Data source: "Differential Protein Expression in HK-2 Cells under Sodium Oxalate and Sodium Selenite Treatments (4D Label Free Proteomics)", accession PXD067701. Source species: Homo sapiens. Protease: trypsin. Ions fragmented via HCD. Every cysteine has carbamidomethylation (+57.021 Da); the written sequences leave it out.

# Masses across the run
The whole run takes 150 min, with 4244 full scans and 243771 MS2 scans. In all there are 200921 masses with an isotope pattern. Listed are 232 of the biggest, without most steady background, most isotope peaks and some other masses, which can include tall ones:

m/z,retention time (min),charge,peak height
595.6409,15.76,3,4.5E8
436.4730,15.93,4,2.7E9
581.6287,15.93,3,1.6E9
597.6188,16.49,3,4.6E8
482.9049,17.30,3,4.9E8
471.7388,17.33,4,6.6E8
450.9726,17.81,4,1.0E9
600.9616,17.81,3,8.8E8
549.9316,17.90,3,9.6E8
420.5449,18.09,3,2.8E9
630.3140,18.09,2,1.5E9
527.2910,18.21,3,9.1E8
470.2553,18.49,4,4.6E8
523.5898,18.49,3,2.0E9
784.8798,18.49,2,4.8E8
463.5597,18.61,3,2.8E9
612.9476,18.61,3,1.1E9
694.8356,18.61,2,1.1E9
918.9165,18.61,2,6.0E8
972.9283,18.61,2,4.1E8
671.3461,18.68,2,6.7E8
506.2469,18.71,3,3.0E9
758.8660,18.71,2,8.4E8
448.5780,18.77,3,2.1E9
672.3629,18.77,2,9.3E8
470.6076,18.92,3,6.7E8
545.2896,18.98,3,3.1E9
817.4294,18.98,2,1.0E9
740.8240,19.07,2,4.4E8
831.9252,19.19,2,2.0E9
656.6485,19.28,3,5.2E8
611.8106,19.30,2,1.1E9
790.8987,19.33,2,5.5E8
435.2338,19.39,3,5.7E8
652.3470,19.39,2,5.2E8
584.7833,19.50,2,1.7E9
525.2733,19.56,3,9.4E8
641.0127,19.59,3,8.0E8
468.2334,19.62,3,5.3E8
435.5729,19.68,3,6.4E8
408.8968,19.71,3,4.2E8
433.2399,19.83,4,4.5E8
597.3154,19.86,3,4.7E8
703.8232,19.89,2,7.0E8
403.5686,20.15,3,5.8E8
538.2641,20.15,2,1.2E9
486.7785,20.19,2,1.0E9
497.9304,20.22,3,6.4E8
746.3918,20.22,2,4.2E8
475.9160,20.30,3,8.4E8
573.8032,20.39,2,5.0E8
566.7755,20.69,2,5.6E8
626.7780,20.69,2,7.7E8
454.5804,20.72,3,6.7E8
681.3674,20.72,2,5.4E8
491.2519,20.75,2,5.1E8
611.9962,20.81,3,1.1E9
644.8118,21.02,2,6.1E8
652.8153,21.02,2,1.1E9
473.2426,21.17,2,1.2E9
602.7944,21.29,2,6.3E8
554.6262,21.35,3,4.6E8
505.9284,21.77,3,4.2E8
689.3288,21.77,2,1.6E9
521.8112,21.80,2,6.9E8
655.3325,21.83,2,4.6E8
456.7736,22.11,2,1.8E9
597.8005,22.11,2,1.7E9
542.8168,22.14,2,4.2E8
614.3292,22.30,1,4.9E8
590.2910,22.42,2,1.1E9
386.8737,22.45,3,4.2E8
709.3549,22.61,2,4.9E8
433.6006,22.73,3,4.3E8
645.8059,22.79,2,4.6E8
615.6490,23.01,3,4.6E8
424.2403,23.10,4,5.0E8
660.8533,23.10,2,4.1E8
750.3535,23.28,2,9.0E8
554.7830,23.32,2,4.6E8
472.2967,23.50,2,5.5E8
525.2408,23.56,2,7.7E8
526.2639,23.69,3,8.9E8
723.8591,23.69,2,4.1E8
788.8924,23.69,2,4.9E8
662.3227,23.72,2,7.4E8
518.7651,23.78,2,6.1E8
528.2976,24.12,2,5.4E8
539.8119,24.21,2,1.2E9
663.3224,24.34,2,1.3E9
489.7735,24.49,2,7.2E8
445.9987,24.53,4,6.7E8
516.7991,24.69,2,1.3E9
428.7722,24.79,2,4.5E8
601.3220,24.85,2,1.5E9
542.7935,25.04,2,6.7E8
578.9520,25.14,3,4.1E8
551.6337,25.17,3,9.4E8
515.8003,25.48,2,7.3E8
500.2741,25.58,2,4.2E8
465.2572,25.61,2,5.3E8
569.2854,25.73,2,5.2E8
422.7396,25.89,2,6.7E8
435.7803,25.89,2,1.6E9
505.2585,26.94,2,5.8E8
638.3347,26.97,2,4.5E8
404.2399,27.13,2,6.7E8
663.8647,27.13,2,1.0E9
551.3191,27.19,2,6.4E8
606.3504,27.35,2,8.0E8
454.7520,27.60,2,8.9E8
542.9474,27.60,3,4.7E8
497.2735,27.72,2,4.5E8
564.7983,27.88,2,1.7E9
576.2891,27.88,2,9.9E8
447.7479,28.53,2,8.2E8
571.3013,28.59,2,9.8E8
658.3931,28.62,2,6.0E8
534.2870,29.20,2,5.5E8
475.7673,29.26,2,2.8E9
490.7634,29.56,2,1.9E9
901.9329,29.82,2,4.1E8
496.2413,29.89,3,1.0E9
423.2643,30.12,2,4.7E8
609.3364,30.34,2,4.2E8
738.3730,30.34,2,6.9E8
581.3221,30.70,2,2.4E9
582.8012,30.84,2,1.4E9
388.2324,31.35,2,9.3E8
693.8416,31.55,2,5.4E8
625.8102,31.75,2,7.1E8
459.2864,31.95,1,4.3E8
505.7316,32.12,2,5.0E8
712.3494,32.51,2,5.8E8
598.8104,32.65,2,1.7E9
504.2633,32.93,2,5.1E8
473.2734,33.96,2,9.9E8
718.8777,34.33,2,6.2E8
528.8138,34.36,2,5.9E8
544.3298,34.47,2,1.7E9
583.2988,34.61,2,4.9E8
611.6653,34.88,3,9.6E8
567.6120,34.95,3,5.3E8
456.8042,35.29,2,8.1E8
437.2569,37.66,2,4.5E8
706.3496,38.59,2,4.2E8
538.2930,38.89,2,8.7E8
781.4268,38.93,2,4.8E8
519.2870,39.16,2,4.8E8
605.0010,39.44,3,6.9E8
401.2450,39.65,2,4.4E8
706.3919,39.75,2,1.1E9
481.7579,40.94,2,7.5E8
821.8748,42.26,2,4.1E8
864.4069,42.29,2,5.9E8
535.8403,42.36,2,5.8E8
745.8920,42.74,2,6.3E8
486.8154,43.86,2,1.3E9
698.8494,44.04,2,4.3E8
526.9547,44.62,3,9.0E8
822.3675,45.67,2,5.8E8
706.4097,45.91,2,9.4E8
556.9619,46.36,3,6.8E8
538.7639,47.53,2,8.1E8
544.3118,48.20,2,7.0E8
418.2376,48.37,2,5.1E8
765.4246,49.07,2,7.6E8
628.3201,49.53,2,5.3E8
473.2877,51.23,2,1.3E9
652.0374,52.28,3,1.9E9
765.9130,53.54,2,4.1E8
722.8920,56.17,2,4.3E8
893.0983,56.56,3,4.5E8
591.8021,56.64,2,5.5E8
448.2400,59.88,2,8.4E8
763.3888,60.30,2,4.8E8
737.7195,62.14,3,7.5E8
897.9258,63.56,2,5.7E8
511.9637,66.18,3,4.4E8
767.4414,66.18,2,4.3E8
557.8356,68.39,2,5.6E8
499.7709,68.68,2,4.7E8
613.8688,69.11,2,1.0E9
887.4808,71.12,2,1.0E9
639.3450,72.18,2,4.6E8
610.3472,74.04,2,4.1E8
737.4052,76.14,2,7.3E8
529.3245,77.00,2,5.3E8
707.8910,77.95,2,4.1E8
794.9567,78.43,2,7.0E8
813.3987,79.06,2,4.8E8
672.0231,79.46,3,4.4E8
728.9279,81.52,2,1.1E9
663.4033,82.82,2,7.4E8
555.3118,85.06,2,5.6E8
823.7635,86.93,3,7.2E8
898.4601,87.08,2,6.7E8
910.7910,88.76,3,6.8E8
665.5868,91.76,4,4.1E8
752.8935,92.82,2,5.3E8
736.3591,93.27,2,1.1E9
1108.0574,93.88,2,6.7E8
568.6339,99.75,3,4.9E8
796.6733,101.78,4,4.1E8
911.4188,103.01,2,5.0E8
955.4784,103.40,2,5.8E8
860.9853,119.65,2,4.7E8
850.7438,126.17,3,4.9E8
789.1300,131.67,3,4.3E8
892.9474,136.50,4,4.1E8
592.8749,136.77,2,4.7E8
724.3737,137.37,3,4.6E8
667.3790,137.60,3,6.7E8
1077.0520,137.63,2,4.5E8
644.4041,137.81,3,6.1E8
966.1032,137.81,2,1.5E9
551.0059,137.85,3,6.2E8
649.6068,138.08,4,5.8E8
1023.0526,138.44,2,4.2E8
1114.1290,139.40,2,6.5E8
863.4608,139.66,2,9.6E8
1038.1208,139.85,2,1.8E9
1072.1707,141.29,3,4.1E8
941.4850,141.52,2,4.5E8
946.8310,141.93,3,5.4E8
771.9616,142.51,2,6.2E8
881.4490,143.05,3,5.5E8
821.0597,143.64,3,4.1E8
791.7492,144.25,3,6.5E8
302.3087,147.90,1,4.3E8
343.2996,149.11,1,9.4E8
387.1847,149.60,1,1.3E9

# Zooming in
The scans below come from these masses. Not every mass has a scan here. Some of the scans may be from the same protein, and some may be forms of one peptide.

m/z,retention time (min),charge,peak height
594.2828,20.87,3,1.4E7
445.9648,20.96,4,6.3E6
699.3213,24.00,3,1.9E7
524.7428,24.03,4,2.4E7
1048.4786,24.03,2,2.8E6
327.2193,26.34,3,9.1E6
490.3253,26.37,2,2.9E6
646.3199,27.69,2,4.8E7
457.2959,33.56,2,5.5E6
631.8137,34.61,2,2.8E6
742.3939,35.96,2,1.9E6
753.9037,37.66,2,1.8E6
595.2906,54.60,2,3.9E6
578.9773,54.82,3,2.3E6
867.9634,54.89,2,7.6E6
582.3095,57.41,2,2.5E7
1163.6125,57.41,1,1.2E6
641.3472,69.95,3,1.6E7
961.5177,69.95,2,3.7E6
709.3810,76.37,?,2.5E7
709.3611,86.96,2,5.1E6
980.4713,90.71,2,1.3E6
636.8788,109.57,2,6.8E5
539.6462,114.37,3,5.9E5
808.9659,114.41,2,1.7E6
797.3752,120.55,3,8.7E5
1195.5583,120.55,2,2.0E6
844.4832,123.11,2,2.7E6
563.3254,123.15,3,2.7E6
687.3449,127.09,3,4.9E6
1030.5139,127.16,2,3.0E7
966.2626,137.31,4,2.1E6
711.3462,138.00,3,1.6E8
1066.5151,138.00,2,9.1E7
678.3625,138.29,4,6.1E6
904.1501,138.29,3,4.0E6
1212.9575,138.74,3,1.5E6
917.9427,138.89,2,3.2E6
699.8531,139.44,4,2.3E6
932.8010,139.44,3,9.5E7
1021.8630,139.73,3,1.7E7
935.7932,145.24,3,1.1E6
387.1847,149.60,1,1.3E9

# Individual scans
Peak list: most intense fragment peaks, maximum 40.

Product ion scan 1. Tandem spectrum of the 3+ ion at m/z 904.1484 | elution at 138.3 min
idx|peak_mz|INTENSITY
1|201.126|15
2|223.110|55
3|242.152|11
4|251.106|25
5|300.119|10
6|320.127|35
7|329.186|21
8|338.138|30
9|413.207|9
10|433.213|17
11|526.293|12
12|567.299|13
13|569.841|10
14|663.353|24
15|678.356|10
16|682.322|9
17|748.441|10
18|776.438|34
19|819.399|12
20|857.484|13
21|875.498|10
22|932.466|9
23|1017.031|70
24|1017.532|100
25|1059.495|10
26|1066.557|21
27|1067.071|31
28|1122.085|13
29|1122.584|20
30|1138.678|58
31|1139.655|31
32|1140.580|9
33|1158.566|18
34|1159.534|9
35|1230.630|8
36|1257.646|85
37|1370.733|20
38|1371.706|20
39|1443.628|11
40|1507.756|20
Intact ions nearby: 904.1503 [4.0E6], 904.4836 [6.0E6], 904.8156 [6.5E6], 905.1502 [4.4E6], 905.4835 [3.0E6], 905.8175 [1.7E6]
Interpreted peaks:
567.299,y4
682.322,y5 +D
819.399,y6 +H
932.466,y7 +L
1257.646,y10 +PVE
1370.733,y11 +L
1507.756,y12 +H
1017.031,y17++
1066.557,y18++ +V
1230.630,y21++ +SLQ
251.106,b2 +SY
338.138,b3 +S
678.356,b6 +LQV
1122.085,y19-NH3++
320.127,b3-H2O
433.213,b4-H2O
223.110,a2
201.126,SL internal
242.152,LQ internal
300.119,PSD internal
329.186,SLQ internal
413.207,PSDI internal
526.293,PSDIL internal
663.353,PSDILH internal
1017.532,y17++ isotope
1122.584,y19-NH3++ isotope
Suggested sequence: SYSLQVPSDILHLPVELHDFSWK
Probability correct: 0.90
Also possible: none
Source protein: CUB domain-containing protein 1 (CDCP1, Q9H5V8)

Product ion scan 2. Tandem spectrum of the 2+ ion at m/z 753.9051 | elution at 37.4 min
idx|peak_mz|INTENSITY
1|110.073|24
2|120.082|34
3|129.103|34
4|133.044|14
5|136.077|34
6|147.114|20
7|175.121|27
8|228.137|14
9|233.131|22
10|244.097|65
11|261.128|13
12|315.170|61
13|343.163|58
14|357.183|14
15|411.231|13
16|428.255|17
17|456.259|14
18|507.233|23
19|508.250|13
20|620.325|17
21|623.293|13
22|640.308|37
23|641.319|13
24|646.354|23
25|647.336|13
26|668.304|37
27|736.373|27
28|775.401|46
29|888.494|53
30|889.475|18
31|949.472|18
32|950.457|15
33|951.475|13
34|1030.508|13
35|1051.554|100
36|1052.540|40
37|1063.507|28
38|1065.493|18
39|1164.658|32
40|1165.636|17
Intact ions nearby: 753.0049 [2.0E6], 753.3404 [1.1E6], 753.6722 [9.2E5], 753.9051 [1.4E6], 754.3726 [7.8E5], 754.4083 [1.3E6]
Interpreted peaks:
147.114,y1 +K
646.354,y7
775.401,y8 +E
888.494,y9 +I
1051.554,y10 +Y
1164.658,y11 +I
244.097,b3 +AGD
343.163,b4 +V
456.259,b5 +I
129.103,y1-H2O
315.170,y7-NH3++
428.255,a5
228.137,GAV internal
136.077,immonium Y
Suggested sequence: AGDVIYIEANSGAVK
Probability correct: 0.99
Also possible: none
Source protein: RuvB-like 1 (RUVBL1, Q9Y265)

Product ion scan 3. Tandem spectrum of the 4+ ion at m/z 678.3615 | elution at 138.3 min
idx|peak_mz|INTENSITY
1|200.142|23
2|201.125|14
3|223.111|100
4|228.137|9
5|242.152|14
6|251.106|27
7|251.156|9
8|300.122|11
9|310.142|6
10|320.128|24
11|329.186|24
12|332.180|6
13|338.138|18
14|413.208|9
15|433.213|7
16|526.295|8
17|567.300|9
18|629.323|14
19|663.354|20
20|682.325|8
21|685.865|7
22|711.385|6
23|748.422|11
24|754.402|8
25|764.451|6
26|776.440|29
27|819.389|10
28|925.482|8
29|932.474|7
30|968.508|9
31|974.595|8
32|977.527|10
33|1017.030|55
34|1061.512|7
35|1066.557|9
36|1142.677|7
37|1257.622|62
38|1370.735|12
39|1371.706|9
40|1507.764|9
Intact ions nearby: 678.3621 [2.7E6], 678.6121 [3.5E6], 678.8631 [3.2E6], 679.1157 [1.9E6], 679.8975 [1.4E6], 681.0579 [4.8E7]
Same neutral mass as scan 1, at another charge and at about the same time. Shared peaks include scan 1's y5, y6, y7, y10, y11, y12, y17++ and y18++.
Interpreted peaks:
567.300,y4
682.325,y5 +D
819.389,y6 +H
932.474,y7 +L
1061.512,y8 +E
1257.622,y10 +PV
629.323,y10++
1370.735,y11 +L
685.865,y11++
1507.764,y12 +H
754.402,y12++
968.508,y16++
1017.030,y17++ +P
1066.557,y18++ +V
711.385,y18+++
251.106,b2 +SY
338.138,b3 +S
320.128,b3-H2O
433.213,b4-H2O
223.111,a2
310.142,a3
200.142,QV-CO internal
201.125,SL internal
228.137,QV internal
242.152,LQ internal
300.122,PSD internal
329.186,SLQ internal
413.208,PSDI internal
526.295,PSDIL internal
663.354,PSDILH internal
Suggested sequence: SYSLQVPSDILHLPVELHDFSWK
Probability correct: 0.99
Also possible: none
Source protein: CUB domain-containing protein 1 (CDCP1, Q9H5V8)

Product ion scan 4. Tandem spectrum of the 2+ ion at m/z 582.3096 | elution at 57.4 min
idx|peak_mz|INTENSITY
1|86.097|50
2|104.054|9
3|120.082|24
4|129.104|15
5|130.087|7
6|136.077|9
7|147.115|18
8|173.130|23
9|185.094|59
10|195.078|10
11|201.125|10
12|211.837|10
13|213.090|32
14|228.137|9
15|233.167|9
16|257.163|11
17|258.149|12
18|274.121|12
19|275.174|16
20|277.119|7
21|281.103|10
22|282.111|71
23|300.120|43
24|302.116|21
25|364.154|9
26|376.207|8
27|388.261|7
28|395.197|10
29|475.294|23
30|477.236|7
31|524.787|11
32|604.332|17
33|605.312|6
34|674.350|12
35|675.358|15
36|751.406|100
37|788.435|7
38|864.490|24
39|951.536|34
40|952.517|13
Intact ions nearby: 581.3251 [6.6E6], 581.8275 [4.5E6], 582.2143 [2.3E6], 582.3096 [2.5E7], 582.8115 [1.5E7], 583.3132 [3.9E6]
Interpreted peaks:
147.115,y1 +K
275.174,y2 +Q
388.261,y3 +L
475.294,y4 +S
604.332,y5 +E
751.406,y6 +F
376.207,y6++
864.490,y7 +I
951.536,y8 +S
524.787,y9++ +P
213.090,b2 +DP
300.120,b3 +S
129.104,y1-H2O
130.087,y1-NH3
257.163,y2-H2O
258.149,y2-NH3
195.078,b2-H2O
282.111,b3-H2O
395.197,b4-H2O
185.094,a2
173.130,SI-CO internal
201.125,SI internal
277.119,FE internal
364.154,FES internal
477.236,SIFE internal
86.097,immonium L/I
120.082,immonium F
Suggested sequence: DPSIFESLQK
Probability correct: 0.99
Also possible: none
Source protein: RuvB-like 1 (RUVBL1, Q9Y265)

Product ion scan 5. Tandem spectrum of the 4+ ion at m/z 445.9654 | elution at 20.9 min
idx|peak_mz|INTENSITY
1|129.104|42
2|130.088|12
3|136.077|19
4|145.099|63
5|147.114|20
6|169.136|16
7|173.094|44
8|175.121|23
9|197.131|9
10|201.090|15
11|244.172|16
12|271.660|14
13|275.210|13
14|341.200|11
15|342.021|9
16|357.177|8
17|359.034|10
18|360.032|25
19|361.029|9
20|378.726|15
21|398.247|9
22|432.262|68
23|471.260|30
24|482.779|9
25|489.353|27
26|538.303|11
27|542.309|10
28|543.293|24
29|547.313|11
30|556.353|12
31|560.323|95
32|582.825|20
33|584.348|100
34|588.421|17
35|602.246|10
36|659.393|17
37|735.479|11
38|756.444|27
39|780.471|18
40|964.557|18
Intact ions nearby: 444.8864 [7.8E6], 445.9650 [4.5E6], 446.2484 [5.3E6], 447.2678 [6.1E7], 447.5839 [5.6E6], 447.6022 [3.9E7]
Interpreted peaks: none
Suggested sequence: unknown

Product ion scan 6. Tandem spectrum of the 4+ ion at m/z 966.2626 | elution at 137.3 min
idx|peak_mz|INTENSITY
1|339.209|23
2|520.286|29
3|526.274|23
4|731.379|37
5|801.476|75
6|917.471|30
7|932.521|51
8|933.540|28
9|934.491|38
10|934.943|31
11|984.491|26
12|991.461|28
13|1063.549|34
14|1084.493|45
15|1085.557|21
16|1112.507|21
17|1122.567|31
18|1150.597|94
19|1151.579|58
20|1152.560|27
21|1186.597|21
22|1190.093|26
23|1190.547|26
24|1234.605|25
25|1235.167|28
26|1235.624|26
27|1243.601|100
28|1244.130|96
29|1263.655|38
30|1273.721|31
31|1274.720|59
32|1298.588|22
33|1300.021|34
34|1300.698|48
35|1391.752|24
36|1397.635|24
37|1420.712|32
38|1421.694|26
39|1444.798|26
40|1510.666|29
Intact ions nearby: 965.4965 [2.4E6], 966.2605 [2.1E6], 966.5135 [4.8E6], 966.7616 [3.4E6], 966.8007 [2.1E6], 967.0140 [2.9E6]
Interpreted peaks:
801.476,y7
932.521,y8 +M
1063.549,y9 +M
1150.597,y10 +S
1263.655,y11 +L
1235.624,y23++
1243.601,b23++
1234.605,b23-H2O++
Suggested sequence: EIIQDVTLHDLDVANARPQGGQDILSMMGQLMKPK
Probability correct: 0.60
Also possible: another sequence or form [0.40]
Source protein: RuvB-like 1 (RUVBL1, Q9Y265), if the peptide is right

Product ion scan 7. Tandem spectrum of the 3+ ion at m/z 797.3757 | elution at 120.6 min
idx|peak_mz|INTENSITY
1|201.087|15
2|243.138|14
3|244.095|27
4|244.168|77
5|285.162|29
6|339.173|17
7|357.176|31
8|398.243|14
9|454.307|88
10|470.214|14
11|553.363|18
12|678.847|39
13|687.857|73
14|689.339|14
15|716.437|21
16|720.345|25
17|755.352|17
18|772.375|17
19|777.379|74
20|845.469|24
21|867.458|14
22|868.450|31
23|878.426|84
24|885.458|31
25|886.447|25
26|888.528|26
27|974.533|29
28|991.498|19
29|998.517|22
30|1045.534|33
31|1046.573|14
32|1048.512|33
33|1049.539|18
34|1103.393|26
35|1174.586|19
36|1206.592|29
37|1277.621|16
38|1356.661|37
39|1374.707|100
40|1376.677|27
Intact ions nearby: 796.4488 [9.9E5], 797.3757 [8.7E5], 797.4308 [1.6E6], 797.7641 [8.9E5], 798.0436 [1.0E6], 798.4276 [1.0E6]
Interpreted peaks:
244.168,y2 +PK
454.307,y4 +PL
553.363,y5 +V
716.437,y6 +Y
845.469,y7 +E
974.533,y8 +E
1174.586,y10 +EA
1103.393,b9
Suggested sequence: CDTYATEFDLEAEEYVPLPK
Probability correct: 0.90
Also possible: none
Source protein: RuvB-like 1 (RUVBL1, Q9Y265)

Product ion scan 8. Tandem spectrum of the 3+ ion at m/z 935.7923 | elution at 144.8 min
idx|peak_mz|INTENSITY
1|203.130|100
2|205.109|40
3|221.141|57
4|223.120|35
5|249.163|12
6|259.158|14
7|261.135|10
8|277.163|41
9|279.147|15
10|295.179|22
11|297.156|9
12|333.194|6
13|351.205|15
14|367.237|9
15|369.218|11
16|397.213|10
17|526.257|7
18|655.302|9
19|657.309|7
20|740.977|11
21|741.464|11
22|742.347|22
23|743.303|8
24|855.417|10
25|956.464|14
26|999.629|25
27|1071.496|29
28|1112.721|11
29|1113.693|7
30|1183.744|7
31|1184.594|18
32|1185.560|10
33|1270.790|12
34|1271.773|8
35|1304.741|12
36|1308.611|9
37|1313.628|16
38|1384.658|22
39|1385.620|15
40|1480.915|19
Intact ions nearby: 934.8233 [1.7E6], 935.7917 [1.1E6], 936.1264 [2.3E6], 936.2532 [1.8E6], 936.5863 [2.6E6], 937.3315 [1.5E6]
Interpreted peaks:
397.213,y3 +SYK
526.257,y4 +E
655.302,y5 +E
855.417,y7 +LS
956.464,y8 +T
1071.496,y9 +D
1184.594,y10 +L
1313.628,y11 +E
657.309,y11++
1384.658,y12 +A
1308.611,b12
Suggested sequence: ACSLAK[Carbamyl]TAFDEAIAELDTLSEESYK
Probability correct: 0.35
Also possible: another sequence or form [0.65]
Source protein: 14-3-3 protein zeta/delta (YWHAZ, P63104), if the peptide is right

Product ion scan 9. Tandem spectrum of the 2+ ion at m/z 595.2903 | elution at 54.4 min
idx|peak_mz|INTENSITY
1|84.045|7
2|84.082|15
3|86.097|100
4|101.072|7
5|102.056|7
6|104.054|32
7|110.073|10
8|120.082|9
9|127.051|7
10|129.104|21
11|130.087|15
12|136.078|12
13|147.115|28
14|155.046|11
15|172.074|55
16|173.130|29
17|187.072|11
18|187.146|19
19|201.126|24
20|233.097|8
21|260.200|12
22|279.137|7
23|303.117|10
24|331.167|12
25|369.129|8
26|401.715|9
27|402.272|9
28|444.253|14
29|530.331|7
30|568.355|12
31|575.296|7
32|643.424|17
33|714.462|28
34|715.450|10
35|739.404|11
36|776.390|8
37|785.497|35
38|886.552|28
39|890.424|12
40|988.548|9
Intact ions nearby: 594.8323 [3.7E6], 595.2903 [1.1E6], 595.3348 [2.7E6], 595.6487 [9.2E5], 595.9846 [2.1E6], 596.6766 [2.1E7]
Interpreted peaks:
147.115,y1 +K
444.253,y4 +PAE
575.296,y5 +M
890.424,y7 +WE
187.072,b2 +DA
129.104,y1-H2O
130.087,y1-NH3
84.045,immonium E-H2O
84.082,immonium K-NH3
86.097,immonium L/I
102.056,immonium E
104.054,immonium M
Suggested sequence: DALWEMPAEK
Probability correct: 0.99
Also possible: none
Source protein: CAAX prenyl protease 1 homolog (ZMPSTE24, O75844)

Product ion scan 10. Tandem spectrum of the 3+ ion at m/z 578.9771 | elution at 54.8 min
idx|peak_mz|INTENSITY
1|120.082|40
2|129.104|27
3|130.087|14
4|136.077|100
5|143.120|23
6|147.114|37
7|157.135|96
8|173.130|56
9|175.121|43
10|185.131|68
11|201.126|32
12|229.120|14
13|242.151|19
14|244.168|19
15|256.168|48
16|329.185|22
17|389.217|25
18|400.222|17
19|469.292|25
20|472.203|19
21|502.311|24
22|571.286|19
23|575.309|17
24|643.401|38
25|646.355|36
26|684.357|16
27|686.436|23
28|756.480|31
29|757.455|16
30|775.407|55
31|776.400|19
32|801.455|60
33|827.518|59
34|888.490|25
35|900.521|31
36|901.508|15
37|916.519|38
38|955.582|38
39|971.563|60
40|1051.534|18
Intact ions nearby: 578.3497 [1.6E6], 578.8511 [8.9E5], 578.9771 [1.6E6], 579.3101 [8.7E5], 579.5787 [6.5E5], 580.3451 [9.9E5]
Against scan 2, this peptide measures about 228.11 Da heavier. Recurring here: that scan's y1, y7, y8, y9 and y10. Shifted by that mass: that scan's b3 to 472.203 (b5 here), b4 to 571.286 (b6 here), b5 to 684.357 (b7 here).
Interpreted peaks:
147.114,y1 +K
575.309,y6
646.355,y7 +A
775.407,y8 +E
888.490,y9 +I
1051.534,y10 +Y
229.120,b2 +VE
472.203,b5 +AGD
571.286,b6 +V
684.357,b7 +I
129.104,y1-H2O
130.087,y1-NH3
201.126,a2
136.077,immonium Y
Suggested sequence: VEAGDVIYIEANSGAVK
Probability correct: 0.99
Also possible: none
Source protein: RuvB-like 1 (RUVBL1, Q9Y265)

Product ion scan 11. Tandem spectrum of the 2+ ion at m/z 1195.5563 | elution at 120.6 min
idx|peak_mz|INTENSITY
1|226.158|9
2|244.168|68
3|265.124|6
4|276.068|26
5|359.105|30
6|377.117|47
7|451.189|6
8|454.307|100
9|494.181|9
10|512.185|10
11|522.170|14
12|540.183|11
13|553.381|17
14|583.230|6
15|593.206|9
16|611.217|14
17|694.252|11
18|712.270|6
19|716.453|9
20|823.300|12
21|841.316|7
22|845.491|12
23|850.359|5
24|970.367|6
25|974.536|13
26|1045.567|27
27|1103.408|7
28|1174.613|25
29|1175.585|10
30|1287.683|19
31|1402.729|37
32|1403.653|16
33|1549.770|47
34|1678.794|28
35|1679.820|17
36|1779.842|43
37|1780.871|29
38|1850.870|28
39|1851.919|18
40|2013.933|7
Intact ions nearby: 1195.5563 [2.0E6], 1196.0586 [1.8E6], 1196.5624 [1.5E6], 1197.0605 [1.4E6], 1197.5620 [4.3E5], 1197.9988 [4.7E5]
The same neutral mass as scan 7, at another charge and at about the same time. Recurring here: that scan's b9, y2, y4, y6 and y8.
Interpreted peaks:
244.168,y2 +PK
454.307,y4 +PL
553.381,y5 +V
716.453,y6 +Y
845.491,y7 +E
974.536,y8 +E
1045.567,y9 +A
1174.613,y10 +E
1287.683,y11 +L
1402.729,y12 +D
1549.770,y13 +F
1678.794,y14 +E
1779.842,y15 +T
276.068,b2 +CD
377.117,b3 +T
540.183,b4 +Y
611.217,b5 +A
712.270,b6 +T
841.316,b7 +E
1103.408,b9 +FD
226.158,y2-H2O
359.105,b3-H2O
522.170,b4-H2O
593.206,b5-H2O
694.252,b6-H2O
823.300,b7-H2O
970.367,b8-H2O
512.185,a4
265.124,TY internal
451.189,DTYA internal
Suggested sequence: CDTYATEFDLEAEEYVPLPK
Probability correct: 0.99
Also possible: none
Source protein: RuvB-like 1 (RUVBL1, Q9Y265)

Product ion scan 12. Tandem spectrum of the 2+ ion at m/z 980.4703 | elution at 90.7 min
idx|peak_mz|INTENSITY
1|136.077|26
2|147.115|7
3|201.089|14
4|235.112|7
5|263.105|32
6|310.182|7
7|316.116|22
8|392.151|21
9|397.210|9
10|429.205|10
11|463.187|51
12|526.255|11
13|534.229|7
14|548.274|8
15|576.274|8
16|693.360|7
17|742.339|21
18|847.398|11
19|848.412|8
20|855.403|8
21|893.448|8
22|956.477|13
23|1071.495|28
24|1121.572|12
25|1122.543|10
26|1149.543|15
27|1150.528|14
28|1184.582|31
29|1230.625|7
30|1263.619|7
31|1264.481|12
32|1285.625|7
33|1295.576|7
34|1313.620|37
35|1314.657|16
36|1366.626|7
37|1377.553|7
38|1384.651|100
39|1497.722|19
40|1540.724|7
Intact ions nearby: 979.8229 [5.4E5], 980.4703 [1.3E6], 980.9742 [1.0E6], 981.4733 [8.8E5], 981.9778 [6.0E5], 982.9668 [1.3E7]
Interpreted peaks:
147.115,y1 +K
310.182,y2 +Y
397.210,y3 +S
526.255,y4 +E
742.339,y6 +SE
855.403,y7 +L
956.477,y8 +T
1071.495,y9 +D
1184.582,y10 +L
1313.620,y11 +E
1384.651,y12 +A
1497.722,y13 +I
263.105,b2 +FD
392.151,b3 +E
463.187,b4 +A
576.274,b5 +I
1366.626,y12-H2O
235.112,a2
548.274,a5
201.089,EA internal
316.116,DEA internal
429.205,DEAI internal
136.077,immonium Y
Suggested sequence: FDEAIAELDTLSEESYK
Probability correct: 0.99
Also possible: none
Source protein: 14-3-3 protein zeta/delta (YWHAZ, P63104)

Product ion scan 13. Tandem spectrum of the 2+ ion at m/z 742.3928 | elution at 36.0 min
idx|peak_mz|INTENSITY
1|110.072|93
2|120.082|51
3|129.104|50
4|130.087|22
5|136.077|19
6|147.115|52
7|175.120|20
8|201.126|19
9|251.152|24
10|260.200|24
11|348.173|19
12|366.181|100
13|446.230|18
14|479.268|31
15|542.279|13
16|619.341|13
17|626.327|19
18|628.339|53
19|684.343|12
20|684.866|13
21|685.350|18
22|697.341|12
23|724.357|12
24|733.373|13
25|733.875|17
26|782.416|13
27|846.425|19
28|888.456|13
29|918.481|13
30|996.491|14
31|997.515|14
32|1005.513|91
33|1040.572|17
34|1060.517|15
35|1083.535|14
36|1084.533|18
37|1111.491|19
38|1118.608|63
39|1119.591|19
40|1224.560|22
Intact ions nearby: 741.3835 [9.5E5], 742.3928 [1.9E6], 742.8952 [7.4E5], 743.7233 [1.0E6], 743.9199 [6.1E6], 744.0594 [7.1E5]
Interpreted peaks:
147.115,y1 +K
260.200,y2 +L
918.481,y7
1005.513,y8 +S
1118.608,y9 +L
628.339,y10++ +H
684.866,y11++ +L
366.181,b3 +DLH
479.268,b4 +L
1111.491,b9
1224.560,b10 +L
129.104,y1-H2O
130.087,y1-NH3
348.173,b3-H2O
201.126,a2
733.373,prec-H2O++
733.875,prec-NH3++
251.152,LH internal
110.072,immonium H
Suggested sequence: DLHLSQQCELLK
Probability correct: 0.99
Also possible: none
Source protein: 1-phosphatidylinositol 4,5-bisphosphate phosphodiesterase beta-4 (PLCB4, Q15147)

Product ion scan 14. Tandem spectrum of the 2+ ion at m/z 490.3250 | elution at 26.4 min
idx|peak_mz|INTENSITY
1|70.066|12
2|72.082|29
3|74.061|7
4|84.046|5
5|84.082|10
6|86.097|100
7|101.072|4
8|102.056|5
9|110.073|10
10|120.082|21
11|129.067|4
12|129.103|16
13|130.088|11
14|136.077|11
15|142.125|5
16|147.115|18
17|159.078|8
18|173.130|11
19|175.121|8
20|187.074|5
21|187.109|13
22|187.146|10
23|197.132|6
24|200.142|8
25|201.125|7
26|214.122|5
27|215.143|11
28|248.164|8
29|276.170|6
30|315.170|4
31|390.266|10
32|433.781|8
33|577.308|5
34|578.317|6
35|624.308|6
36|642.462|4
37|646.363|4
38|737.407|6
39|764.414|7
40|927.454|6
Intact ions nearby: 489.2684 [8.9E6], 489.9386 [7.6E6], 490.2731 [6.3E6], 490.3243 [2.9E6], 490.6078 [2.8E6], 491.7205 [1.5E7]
Interpreted peaks:
147.115,y1 +K
642.462,y6
390.266,y7++ +H
433.781,y8++ +S
201.125,b2 +IS
129.103,y1-H2O
130.088,y1-NH3
173.130,a2
72.082,immonium V
84.082,immonium K-NH3
86.097,immonium L/I
110.073,immonium H
Suggested sequence: ISHVIIGLK
Probability correct: 0.98
Also possible: none
Source protein: RuvB-like 1 (RUVBL1, Q9Y265)

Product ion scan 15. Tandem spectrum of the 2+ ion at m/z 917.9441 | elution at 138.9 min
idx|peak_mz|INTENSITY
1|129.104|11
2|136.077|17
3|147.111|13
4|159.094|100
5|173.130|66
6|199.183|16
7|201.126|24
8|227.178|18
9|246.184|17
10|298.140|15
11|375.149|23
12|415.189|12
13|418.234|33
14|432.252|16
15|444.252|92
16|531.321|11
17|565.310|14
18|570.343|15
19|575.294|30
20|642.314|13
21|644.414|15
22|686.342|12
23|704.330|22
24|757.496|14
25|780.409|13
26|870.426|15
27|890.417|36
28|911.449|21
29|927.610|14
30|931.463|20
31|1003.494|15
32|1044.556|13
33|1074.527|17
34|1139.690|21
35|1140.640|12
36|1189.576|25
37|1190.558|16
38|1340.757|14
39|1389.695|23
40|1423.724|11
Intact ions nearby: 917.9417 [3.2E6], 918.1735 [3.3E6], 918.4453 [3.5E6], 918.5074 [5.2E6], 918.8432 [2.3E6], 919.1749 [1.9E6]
Against scan 9, the neutral mass is about 645.31 Da heavier. Shared peaks include scan 9's y1, y4, y5 and y7.
Interpreted peaks:
147.111,y1 +K
444.252,y4 +PAE
575.294,y5 +M
704.330,y6 +E
890.417,y7 +W
1003.494,y8 +L
1074.527,y9 +A
1189.576,y10 +D
1389.695,y12 +SL
375.149,b3 +GMW
129.104,y1-H2O
686.342,y12-H2O++
173.130,SL-CO internal
201.126,SL internal
298.140,PAE internal
159.094,immonium W
Suggested sequence: GMWASLDALWEMPAEK
Probability correct: 0.99
Also possible: none
Source protein: CAAX prenyl protease 1 homolog (ZMPSTE24, O75844)

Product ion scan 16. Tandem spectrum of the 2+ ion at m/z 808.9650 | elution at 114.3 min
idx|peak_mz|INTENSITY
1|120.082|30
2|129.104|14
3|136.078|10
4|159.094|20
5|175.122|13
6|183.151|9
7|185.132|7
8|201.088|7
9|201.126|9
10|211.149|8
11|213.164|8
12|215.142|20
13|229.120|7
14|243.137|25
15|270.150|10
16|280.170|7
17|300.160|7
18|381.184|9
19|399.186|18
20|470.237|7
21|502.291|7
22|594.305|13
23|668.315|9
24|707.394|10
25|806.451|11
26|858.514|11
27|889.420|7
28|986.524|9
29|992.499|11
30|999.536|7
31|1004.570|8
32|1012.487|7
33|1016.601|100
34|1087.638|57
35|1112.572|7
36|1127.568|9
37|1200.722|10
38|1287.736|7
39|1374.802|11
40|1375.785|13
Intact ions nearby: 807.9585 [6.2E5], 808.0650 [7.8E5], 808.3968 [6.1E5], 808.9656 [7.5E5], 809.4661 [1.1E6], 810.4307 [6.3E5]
Interpreted peaks:
175.122,y1 +R
594.305,y5
707.394,y6 +I
1016.601,y9 +PIV
1087.638,y10 +A
1200.722,y11 +I
1374.802,y13 +SS
243.137,b2 +LE
215.142,a2
183.151,PI-CO internal
185.132,IA internal
201.126,SI internal
211.149,PI internal
213.164,IV internal
120.082,immonium F
Suggested sequence: LESSIAPIVIFASNR
Probability correct: 0.99
Also possible: none
Source protein: RuvB-like 1 (RUVBL1, Q9Y265)

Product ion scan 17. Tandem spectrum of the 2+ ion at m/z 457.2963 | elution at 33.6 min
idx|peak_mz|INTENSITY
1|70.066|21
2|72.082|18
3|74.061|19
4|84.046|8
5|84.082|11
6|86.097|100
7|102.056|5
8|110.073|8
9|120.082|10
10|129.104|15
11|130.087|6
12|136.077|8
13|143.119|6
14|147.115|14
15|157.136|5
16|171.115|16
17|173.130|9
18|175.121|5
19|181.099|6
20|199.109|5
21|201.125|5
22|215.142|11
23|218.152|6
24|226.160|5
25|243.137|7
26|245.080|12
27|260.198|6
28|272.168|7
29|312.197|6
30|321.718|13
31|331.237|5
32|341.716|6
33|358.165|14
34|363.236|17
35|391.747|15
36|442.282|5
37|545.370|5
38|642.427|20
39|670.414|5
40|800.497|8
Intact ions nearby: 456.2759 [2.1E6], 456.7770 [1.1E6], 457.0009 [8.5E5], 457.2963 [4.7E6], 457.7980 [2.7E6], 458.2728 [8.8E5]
Interpreted peaks:
147.115,y1 +K
218.152,y2 +A
331.237,y3 +L
545.370,y5 +TL
642.427,y6 +P
321.718,y6++
800.497,y8 +GT
171.115,b2 +LG
129.104,y1-H2O
130.087,y1-NH3
201.125,y2-NH3
363.236,y7-H2O++
391.747,y8-H2O++
143.119,a2
181.099,TP-H2O internal
199.109,TP internal
215.142,TL internal
312.197,PTL internal
70.066,immonium P
74.061,immonium T
84.082,immonium K-NH3
86.097,immonium L/I
Suggested sequence: LGTPTLLAK
Probability correct: 0.99
Also possible: none
Source protein: CUB domain-containing protein 1 (CDCP1, Q9H5V8)

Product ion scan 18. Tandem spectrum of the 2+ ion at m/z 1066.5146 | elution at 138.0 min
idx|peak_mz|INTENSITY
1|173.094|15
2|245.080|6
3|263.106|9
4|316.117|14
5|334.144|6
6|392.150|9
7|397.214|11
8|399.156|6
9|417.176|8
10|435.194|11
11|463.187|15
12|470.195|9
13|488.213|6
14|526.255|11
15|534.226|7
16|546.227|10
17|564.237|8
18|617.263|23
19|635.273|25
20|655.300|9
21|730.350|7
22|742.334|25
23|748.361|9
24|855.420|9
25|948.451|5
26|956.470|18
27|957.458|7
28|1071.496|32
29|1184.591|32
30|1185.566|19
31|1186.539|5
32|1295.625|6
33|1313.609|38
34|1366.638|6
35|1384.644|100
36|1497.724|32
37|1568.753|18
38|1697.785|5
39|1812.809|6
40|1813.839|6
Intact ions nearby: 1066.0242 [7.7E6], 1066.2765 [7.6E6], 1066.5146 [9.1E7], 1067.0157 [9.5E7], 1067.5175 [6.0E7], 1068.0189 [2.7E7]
Relative to scan 12, the neutral mass is about 172.09 Da heavier. The peaks in common include that scan's y4, y6, y7, y8, y9, y10, y11 and y12. Moved by the same mass: that scan's b2 to 435.194 (b4 here), b3 to 564.237 (b5 here), b4 to 635.273 (b6 here), b5 to 748.361 (b7 here).
Interpreted peaks:
397.214,y3 +SYK
526.255,y4 +E
655.300,y5 +E
742.334,y6 +S
855.420,y7 +L
956.470,y8 +T
1071.496,y9 +D
1184.591,y10 +L
1313.609,y11 +E
1384.644,y12 +A
173.094,b2 +TA
435.194,b4 +FD
564.237,b5 +E
635.273,b6 +A
748.361,b7 +I
948.451,b9 +AE
1295.625,y11-H2O
1366.638,y12-H2O
417.176,b4-H2O
546.227,b5-H2O
617.263,b6-H2O
730.350,b7-H2O
245.080,DE internal
263.106,FD internal
316.117,DEA internal
334.144,AFD internal
392.150,FDE internal
463.187,AFDE internal
Suggested sequence: TAFDEAIAELDTLSEESYK
Probability correct: 0.99
Also possible: none
Source protein: 14-3-3 protein zeta/delta (YWHAZ, P63104)

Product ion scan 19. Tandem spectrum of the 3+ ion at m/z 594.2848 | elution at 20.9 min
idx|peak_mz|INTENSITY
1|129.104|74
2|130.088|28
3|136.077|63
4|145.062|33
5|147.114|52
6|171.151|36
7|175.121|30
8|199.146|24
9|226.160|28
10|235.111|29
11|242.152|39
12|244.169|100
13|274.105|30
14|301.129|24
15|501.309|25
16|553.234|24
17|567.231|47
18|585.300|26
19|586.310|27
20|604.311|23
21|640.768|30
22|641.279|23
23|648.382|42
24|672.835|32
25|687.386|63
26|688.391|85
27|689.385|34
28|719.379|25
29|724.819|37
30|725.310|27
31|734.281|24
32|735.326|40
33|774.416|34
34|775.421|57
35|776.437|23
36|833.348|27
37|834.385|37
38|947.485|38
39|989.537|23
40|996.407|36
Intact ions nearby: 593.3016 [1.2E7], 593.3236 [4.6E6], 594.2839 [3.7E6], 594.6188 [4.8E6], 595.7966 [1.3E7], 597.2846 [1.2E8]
Interpreted peaks:
147.114,y1 +K
244.169,y2 +P
501.309,y5 +VSA
648.382,y6 +F
604.311,y10++
672.835,y11++ +H
145.062,b2 +SG
274.105,b3 +E
996.407,b8
567.231,b9++ +H
640.768,b10++ +F
129.104,y1-H2O
130.088,y1-NH3
226.160,y2-H2O
242.152,y5-H2O++
724.819,b12-H2O++
136.077,immonium Y
Suggested sequence: SGEYHCVYHFVSAPK
Probability correct: 0.99
Also possible: none
Source protein: Neuroplastin (NPTN, Q9Y639)

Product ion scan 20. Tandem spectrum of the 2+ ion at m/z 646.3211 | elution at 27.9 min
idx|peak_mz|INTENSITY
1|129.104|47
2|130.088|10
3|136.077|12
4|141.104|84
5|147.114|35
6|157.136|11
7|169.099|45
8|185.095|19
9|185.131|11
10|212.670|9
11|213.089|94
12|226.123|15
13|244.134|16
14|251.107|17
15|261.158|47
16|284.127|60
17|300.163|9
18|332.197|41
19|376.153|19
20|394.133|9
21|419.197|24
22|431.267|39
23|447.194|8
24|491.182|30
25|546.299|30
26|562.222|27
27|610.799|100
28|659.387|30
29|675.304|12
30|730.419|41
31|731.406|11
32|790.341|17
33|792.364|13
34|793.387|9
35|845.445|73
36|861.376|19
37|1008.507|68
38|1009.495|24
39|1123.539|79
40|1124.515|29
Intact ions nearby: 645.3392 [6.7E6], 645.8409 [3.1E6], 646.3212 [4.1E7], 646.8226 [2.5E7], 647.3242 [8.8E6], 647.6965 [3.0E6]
Interpreted peaks:
147.114,y1 +K
261.158,y2 +N
332.197,y3 +A
431.267,y4 +V
546.299,y5 +D
659.387,y6 +L
730.419,y7 +A
845.445,y8 +D
1008.507,y9 +Y
1123.539,y10 +D
610.799,y11++ +P
169.099,b2 +AP
284.127,b3 +D
447.194,b4 +Y
562.222,b5 +D
861.376,b8 +ALD
129.104,y1-H2O
130.088,y1-NH3
244.134,y2-NH3
141.104,a2
419.197,a4
157.136,AL-CO internal
185.095,PD-CO internal
185.131,AL internal
213.089,PD internal
376.153,PDY internal
491.182,PDYD internal
675.304,PDYDAL internal
136.077,immonium Y
Suggested sequence: APDYDALDVANK
Probability correct: 0.99
Also possible: none
Source protein: Large ribosomal subunit protein uL23 (RPL23A, P62750)

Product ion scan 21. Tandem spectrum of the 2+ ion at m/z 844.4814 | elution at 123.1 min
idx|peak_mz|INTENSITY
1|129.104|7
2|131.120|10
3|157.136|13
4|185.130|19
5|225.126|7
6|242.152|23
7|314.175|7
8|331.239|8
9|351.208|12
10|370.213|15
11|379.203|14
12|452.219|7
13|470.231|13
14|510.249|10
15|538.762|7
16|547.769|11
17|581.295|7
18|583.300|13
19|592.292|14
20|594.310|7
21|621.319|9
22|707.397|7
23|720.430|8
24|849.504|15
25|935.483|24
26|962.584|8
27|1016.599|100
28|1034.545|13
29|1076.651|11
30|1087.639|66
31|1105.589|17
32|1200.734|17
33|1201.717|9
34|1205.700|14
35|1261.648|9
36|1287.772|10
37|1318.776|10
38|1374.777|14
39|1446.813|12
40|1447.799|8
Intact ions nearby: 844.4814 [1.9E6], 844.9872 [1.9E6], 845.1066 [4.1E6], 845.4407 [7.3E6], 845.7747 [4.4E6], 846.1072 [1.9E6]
Relative to scan 16, the neutral mass is about 71.03 Da heavier. The peaks in common include that scan's y5, y6, y9, y10, y11 and y13. Moved by the same mass: that scan's b2 to 314.175 (b3 here).
Interpreted peaks:
594.310,y5
707.397,y6 +I
1016.599,y9 +PIV
1087.639,y10 +A
1200.734,y11 +I
1287.772,y12 +S
1374.777,y13 +S
185.130,b2 +AL
314.175,b3 +E
470.231,b5-H2O
1076.651,b11-H2O
157.136,a2
Suggested sequence: ALESSIAPIVIFASNR
Probability correct: 0.90
Also possible: none
Source protein: RuvB-like 1 (RUVBL1, Q9Y265)

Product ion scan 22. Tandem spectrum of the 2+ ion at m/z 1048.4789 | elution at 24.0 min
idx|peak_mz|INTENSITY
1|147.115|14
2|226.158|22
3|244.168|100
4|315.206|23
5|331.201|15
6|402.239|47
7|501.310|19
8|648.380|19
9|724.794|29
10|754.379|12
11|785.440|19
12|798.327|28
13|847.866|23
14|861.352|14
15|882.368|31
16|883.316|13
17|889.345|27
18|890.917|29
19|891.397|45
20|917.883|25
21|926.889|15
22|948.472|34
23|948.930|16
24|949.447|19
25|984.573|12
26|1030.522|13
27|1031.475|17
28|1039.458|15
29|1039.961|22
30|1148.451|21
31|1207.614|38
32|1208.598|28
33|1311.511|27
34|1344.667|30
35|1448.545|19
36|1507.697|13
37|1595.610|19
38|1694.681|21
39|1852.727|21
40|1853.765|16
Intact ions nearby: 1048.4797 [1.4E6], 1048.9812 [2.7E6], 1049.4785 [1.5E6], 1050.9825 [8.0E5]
Compared with scan 19, the neutral mass is about 315.11 Da heavier. Shared peaks include scan 19's y1, y2, y5 and y6. Shifted by that mass, divided by the ion's charge: that scan's b8 to 1311.511 (b11 here), b9++ to 724.794 (b12++ here), b10++ to 798.327 (b13++ here).
Interpreted peaks:
147.115,y1 +K
244.168,y2 +P
315.206,y3 +A
402.239,y4 +S
501.310,y5 +V
648.380,y6 +F
785.440,y7 +H
1207.614,y10 +CVY
1344.667,y11 +H
1507.697,y12 +Y
754.379,y12++
890.917,y15++ +SGE
889.345,b8
1148.451,b10 +CV
1311.511,b11 +Y
1448.545,b12 +H
724.794,b12++
1595.610,b13 +F
798.327,b13++
1694.681,b14 +V
847.866,b14++
926.889,b16++ +SA
226.158,y2-H2O
1030.522,y9-NH3
882.368,b15-H2O++
917.883,b16-H2O++
861.352,a8
1039.458,prec-H2O++
1039.961,prec-NH3++
Suggested sequence: AEDSGEYHCVYHFVSAPK
Probability correct: 0.99
Also possible: none
Source protein: Neuroplastin (NPTN, Q9Y639)

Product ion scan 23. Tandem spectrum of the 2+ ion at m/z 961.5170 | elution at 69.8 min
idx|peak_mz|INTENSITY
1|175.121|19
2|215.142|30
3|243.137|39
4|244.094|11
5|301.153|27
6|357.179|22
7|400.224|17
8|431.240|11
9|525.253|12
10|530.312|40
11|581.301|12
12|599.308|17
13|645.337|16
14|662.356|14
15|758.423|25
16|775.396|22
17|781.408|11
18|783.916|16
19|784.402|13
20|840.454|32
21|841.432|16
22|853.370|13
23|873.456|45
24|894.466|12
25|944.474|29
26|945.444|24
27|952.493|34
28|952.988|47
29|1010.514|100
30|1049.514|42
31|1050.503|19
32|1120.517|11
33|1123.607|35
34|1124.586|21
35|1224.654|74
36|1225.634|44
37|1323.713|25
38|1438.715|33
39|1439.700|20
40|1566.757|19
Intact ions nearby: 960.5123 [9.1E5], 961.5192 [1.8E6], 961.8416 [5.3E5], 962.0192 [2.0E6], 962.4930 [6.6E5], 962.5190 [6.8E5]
Interpreted peaks:
175.121,y1 +R
431.240,y4 +ANA
530.312,y5 +V
645.337,y6 +D
758.423,y7 +L
873.456,y8 +D
1010.514,y9 +H
1123.607,y10 +L
1224.654,y11 +T
1323.713,y12 +V
662.356,y12++
1438.715,y13 +D
783.916,y14++ +Q
840.454,y15++ +I
243.137,b2 +EI
599.308,b5 +IQD
775.396,y14-NH3++
581.301,b5-H2O
781.408,b7-H2O
215.142,a2
952.493,prec-H2O++
952.988,prec-NH3++
244.094,QD internal
357.179,IQD internal
Suggested sequence: EIIQDVTLHDLDVANAR
Probability correct: 0.99
Also possible: none
Source protein: RuvB-like 1 (RUVBL1, Q9Y265)

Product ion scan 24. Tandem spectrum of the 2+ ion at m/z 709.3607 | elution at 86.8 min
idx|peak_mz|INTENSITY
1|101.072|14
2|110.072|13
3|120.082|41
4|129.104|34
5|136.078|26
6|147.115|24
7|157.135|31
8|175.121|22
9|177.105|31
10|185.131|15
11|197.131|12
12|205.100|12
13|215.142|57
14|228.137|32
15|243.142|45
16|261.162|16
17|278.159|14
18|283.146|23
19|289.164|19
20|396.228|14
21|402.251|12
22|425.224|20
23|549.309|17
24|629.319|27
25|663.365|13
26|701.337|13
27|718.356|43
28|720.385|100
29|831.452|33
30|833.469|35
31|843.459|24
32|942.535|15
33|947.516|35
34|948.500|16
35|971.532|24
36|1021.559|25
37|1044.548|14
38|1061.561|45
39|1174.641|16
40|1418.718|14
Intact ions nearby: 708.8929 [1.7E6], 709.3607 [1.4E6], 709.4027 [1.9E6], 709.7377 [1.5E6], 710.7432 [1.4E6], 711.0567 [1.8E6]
Interpreted peaks:
147.115,y1 +K
278.159,y2 +M
425.224,y3 +F
629.319,y5 +GF
843.459,y7 +TL
971.532,y8 +Q
205.100,b2 +GF
129.104,y1-H2O
177.105,a2
101.072,immonium Q
120.082,immonium F
Suggested sequence: GFNQQTLGFFMK
Probability correct: 0.75
Also possible: another sequence or form [0.25]
Source protein: CAAX prenyl protease 1 homolog (ZMPSTE24, O75844), if the peptide is right

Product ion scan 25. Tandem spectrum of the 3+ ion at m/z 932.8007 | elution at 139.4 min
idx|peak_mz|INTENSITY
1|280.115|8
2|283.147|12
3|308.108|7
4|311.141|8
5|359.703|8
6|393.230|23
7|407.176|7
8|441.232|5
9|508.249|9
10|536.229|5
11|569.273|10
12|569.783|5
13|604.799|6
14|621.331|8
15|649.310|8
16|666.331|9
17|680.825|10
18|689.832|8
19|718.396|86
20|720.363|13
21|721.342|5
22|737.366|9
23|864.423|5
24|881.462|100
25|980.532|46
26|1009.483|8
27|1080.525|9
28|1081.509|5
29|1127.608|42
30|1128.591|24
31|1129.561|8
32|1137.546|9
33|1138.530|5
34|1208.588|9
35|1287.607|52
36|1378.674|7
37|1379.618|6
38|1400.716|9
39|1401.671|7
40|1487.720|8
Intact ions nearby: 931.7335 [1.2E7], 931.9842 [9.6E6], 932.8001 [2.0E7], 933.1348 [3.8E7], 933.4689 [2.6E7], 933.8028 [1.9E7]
Interpreted peaks:
393.230,y3 +FAR
508.249,y4 +D
621.331,y5 +L
718.396,y6 +P
359.703,y6++
881.462,y7 +Y
441.232,y7++
980.532,y8 +V
1127.608,y9 +F
1287.607,y10 +C
1400.716,y11 +L
1487.720,y12 +S
311.141,b2 +YF
666.331,b6
737.366,b7 +A
1009.483,b11
1080.525,b12 +A
1137.546,b13 +G
1208.588,b14 +A
864.423,y7-NH3
536.229,b5-NH3
649.310,b6-NH3
1378.674,b16-H2O
1379.618,b16-NH3
283.147,a2
280.115,CF-CO internal
308.108,CF internal
407.176,CFV internal
Suggested sequence: YFAGNLASGGAAGATSLCFVYPLDFAR
Probability correct: 0.99
Also possible: none
Source protein: ADP/ATP translocase 2 (SLC25A5, P05141) (or a close relative)

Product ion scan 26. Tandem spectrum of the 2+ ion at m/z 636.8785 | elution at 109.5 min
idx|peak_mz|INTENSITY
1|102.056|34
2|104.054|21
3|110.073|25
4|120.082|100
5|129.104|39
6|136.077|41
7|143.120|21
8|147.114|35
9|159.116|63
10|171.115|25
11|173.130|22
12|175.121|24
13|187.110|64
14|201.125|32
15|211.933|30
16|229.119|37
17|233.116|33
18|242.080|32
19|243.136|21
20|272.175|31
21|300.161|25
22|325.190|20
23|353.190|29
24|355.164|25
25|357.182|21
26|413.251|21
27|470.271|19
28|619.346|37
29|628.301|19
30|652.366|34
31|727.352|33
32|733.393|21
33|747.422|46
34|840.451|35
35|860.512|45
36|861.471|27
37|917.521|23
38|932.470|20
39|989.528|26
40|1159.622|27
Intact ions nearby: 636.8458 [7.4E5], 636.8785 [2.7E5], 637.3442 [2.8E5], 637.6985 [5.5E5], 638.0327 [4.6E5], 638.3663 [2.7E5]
Interpreted peaks:
175.121,y1 +R
272.175,y2 +P
619.346,y5 +FSI
747.422,y6 +Q
860.512,y7 +L
989.528,y8 +E
171.115,b2 +IG
413.251,b4 +LE
143.120,a2
102.056,immonium E
120.082,immonium F
Suggested sequence: IGLELQFSIPR
Probability correct: 0.99
Also possible: none
Source protein: CUB domain-containing protein 1 (CDCP1, Q9H5V8)

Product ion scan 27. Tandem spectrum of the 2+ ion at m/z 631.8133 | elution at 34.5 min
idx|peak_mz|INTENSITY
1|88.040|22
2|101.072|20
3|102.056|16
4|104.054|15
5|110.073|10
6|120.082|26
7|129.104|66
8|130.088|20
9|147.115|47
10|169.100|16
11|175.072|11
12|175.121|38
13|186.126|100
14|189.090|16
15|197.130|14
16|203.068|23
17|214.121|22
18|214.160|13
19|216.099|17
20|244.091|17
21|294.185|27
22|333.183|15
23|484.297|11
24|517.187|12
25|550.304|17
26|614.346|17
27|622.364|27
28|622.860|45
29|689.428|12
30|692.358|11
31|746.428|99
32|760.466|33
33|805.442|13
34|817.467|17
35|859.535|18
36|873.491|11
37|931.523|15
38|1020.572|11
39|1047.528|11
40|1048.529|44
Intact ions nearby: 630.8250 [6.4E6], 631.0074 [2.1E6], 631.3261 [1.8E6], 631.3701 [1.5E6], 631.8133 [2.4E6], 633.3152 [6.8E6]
Interpreted peaks:
175.121,y1 +R
550.304,y4 +FLD
746.428,y6 +PV
817.467,y7 +A
203.068,b2 +SD
175.072,a2
88.040,immonium D
102.056,immonium E
120.082,immonium F
Suggested sequence: SDENAPVFLDR
Probability correct: 0.99
Also possible: none
Source protein: 1-phosphatidylinositol 4,5-bisphosphate phosphodiesterase beta-4 (PLCB4, Q15147)

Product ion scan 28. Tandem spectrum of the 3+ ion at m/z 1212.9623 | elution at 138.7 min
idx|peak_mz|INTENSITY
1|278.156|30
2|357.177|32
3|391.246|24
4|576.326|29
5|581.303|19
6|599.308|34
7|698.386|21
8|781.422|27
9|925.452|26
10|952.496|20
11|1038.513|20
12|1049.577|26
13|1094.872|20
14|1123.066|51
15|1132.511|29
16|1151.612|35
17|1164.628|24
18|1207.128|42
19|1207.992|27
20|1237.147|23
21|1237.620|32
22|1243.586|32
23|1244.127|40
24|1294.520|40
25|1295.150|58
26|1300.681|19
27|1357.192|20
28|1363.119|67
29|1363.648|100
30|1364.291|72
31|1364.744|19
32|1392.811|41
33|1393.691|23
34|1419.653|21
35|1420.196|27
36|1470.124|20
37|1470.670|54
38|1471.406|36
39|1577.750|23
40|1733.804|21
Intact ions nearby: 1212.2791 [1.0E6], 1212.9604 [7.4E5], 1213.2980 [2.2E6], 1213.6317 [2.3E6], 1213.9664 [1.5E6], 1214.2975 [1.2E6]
Interpreted peaks:
278.156,y2 +MK
391.246,y3 +L
576.326,y5 +GQ
925.452,y8 +SMM
1038.513,y9 +L
1151.612,y10 +I
1733.804,y16
1123.066,y21++
1237.147,y23++ +LD
599.308,b5
698.386,b6 +V
1049.577,b9 +TLH
952.496,b17++
581.303,b5-H2O
781.422,b7-H2O
357.177,IQD internal
Suggested sequence: EIIQDVTLHDLDVANARPQGGQDILSMMGQLMK
Probability correct: 0.90
Also possible: none
Source protein: RuvB-like 1 (RUVBL1, Q9Y265)

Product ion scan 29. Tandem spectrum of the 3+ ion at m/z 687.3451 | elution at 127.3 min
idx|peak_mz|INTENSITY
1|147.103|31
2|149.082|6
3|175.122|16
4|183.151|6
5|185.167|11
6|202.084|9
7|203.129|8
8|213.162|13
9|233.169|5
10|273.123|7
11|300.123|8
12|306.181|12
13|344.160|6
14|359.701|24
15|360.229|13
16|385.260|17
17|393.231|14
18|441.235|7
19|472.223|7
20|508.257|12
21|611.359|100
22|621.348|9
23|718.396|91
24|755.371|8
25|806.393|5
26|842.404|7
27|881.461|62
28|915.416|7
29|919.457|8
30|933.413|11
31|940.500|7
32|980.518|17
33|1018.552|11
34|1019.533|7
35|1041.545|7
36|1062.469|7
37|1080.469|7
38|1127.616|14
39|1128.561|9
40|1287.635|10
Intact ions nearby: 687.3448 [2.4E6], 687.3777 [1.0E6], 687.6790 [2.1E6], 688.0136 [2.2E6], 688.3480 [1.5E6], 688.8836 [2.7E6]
Against scan 25, this peptide measures about 736.37 Da lighter. The peaks in common include scan 25's y3, y4, y6, y6++, y7, y7++ and y10. Moved by the same mass: that scan's b11 to 273.123 (b4 here), b12 to 344.160 (b5 here), b14 to 472.223 (b7 here).
Interpreted peaks:
175.122,y1 +R
393.231,y3 +FA
508.257,y4 +D
621.348,y5 +L
718.396,y6 +P
359.701,y6++
881.461,y7 +Y
441.235,y7++
1287.635,y10 +CFV
202.084,b3 +SGG
273.123,b4 +A
344.160,b5 +A
472.223,b7 +GA
933.413,b11
755.371,b10-H2O
915.416,b11-H2O
1062.469,b12-H2O
Suggested sequence: SGGAAGATSLCFVYPLDFAR
Probability correct: 0.99
Also possible: none
Source protein: ADP/ATP translocase 2 (SLC25A5, P05141) (or a close relative)

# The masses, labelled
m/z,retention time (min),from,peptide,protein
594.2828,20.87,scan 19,SGEYHCVYHFVSAPK,NPTN
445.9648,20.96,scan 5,unknown,-
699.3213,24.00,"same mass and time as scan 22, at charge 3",AEDSGEYHCVYHFVSAPK,NPTN
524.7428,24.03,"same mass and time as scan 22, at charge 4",AEDSGEYHCVYHFVSAPK,NPTN
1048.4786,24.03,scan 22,AEDSGEYHCVYHFVSAPK,NPTN
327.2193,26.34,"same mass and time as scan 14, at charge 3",ISHVIIGLK,RUVBL1
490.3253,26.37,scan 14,ISHVIIGLK,RUVBL1
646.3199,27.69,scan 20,APDYDALDVANK,RPL23A
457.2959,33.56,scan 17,LGTPTLLAK,CDCP1
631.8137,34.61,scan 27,SDENAPVFLDR,PLCB4
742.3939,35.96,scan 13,DLHLSQQCELLK,PLCB4
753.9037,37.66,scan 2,AGDVIYIEANSGAVK,RUVBL1
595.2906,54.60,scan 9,DALWEMPAEK,ZMPSTE24
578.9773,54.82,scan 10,VEAGDVIYIEANSGAVK,RUVBL1
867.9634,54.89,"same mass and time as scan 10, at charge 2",VEAGDVIYIEANSGAVK,RUVBL1
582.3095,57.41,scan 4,DPSIFESLQK,RUVBL1
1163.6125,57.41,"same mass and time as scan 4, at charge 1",DPSIFESLQK,RUVBL1
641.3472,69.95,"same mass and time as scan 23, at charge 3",EIIQDVTLHDLDVANAR,RUVBL1
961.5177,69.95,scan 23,EIIQDVTLHDLDVANAR,RUVBL1
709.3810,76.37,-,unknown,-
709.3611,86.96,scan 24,GFNQQTLGFFMK (uncertain),"ZMPSTE24, if the peptide is right"
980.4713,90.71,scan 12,FDEAIAELDTLSEESYK,YWHAZ
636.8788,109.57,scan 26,IGLELQFSIPR,CDCP1
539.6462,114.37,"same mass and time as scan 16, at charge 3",LESSIAPIVIFASNR,RUVBL1
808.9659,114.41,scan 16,LESSIAPIVIFASNR,RUVBL1
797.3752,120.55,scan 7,CDTYATEFDLEAEEYVPLPK,RUVBL1
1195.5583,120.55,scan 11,CDTYATEFDLEAEEYVPLPK,RUVBL1
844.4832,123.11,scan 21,ALESSIAPIVIFASNR,RUVBL1
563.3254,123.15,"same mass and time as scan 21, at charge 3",ALESSIAPIVIFASNR,RUVBL1
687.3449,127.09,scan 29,SGGAAGATSLCFVYPLDFAR,SLC25A5 (or a close relative)
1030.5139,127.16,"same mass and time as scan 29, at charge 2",SGGAAGATSLCFVYPLDFAR,SLC25A5 (or a close relative)
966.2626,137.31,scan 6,EIIQDVTLHDLDVANARPQGGQDILSMMGQLMKPK (uncertain),"RUVBL1, if the peptide is right"
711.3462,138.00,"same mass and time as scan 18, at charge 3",TAFDEAIAELDTLSEESYK,YWHAZ
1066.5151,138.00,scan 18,TAFDEAIAELDTLSEESYK,YWHAZ
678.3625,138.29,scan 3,SYSLQVPSDILHLPVELHDFSWK,CDCP1
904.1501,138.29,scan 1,SYSLQVPSDILHLPVELHDFSWK,CDCP1
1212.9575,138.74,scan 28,EIIQDVTLHDLDVANARPQGGQDILSMMGQLMK,RUVBL1
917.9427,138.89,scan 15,GMWASLDALWEMPAEK,ZMPSTE24
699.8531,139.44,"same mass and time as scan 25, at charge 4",YFAGNLASGGAAGATSLCFVYPLDFAR,SLC25A5 (or a close relative)
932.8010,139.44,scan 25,YFAGNLASGGAAGATSLCFVYPLDFAR,SLC25A5 (or a close relative)
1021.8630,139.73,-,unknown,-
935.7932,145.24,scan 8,ACSLAK[Carbamyl]TAFDEAIAELDTLSEESYK (only a guess),"YWHAZ, if the peptide is right"
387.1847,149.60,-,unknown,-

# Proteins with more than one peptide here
- Scans 1, 3, 17 and 26: 3 peptides of CUB domain-containing protein 1 (CDCP1, Q9H5V8). These scans cover residues 46-54, 135-145 and 427-449 of its 836 residues.
- Scans 2, 4, 7, 10, 11, 14, 16, 21, 23 and 28: 9 peptides of RuvB-like 1 (RUVBL1, Q9Y265). These scans cover residues 154-162, 173-182, 185-201, 206-225, 233-265 and 318-333 of its 456 residues. Scan 6 may belong here too.
- Scans 9 and 15: 2 peptides of CAAX prenyl protease 1 homolog (ZMPSTE24, O75844). These scans cover residues 2-17 of its 475 residues. Scan 24 may belong here too.
- Scans 12 and 18: 2 peptides of 14-3-3 protein zeta/delta (YWHAZ, P63104). These scans cover residues 194-212 of its 245 residues. Scan 8 may belong here too.
- Scans 13 and 27: 2 peptides of 1-phosphatidylinositol 4,5-bisphosphate phosphodiesterase beta-4 (PLCB4, Q15147). These scans cover residues 298-308 and 1040-1051 of its 1175 residues.
- Scans 19 and 22: 2 peptides of Neuroplastin (NPTN, Q9Y639). These scans cover residues 210-227 of its 398 residues.
- Scans 25 and 29: 2 peptides of ADP/ATP translocase 2 (SLC25A5, P05141). These scans cover residues 112-138 of its 298 residues. Each could also come from a close relative.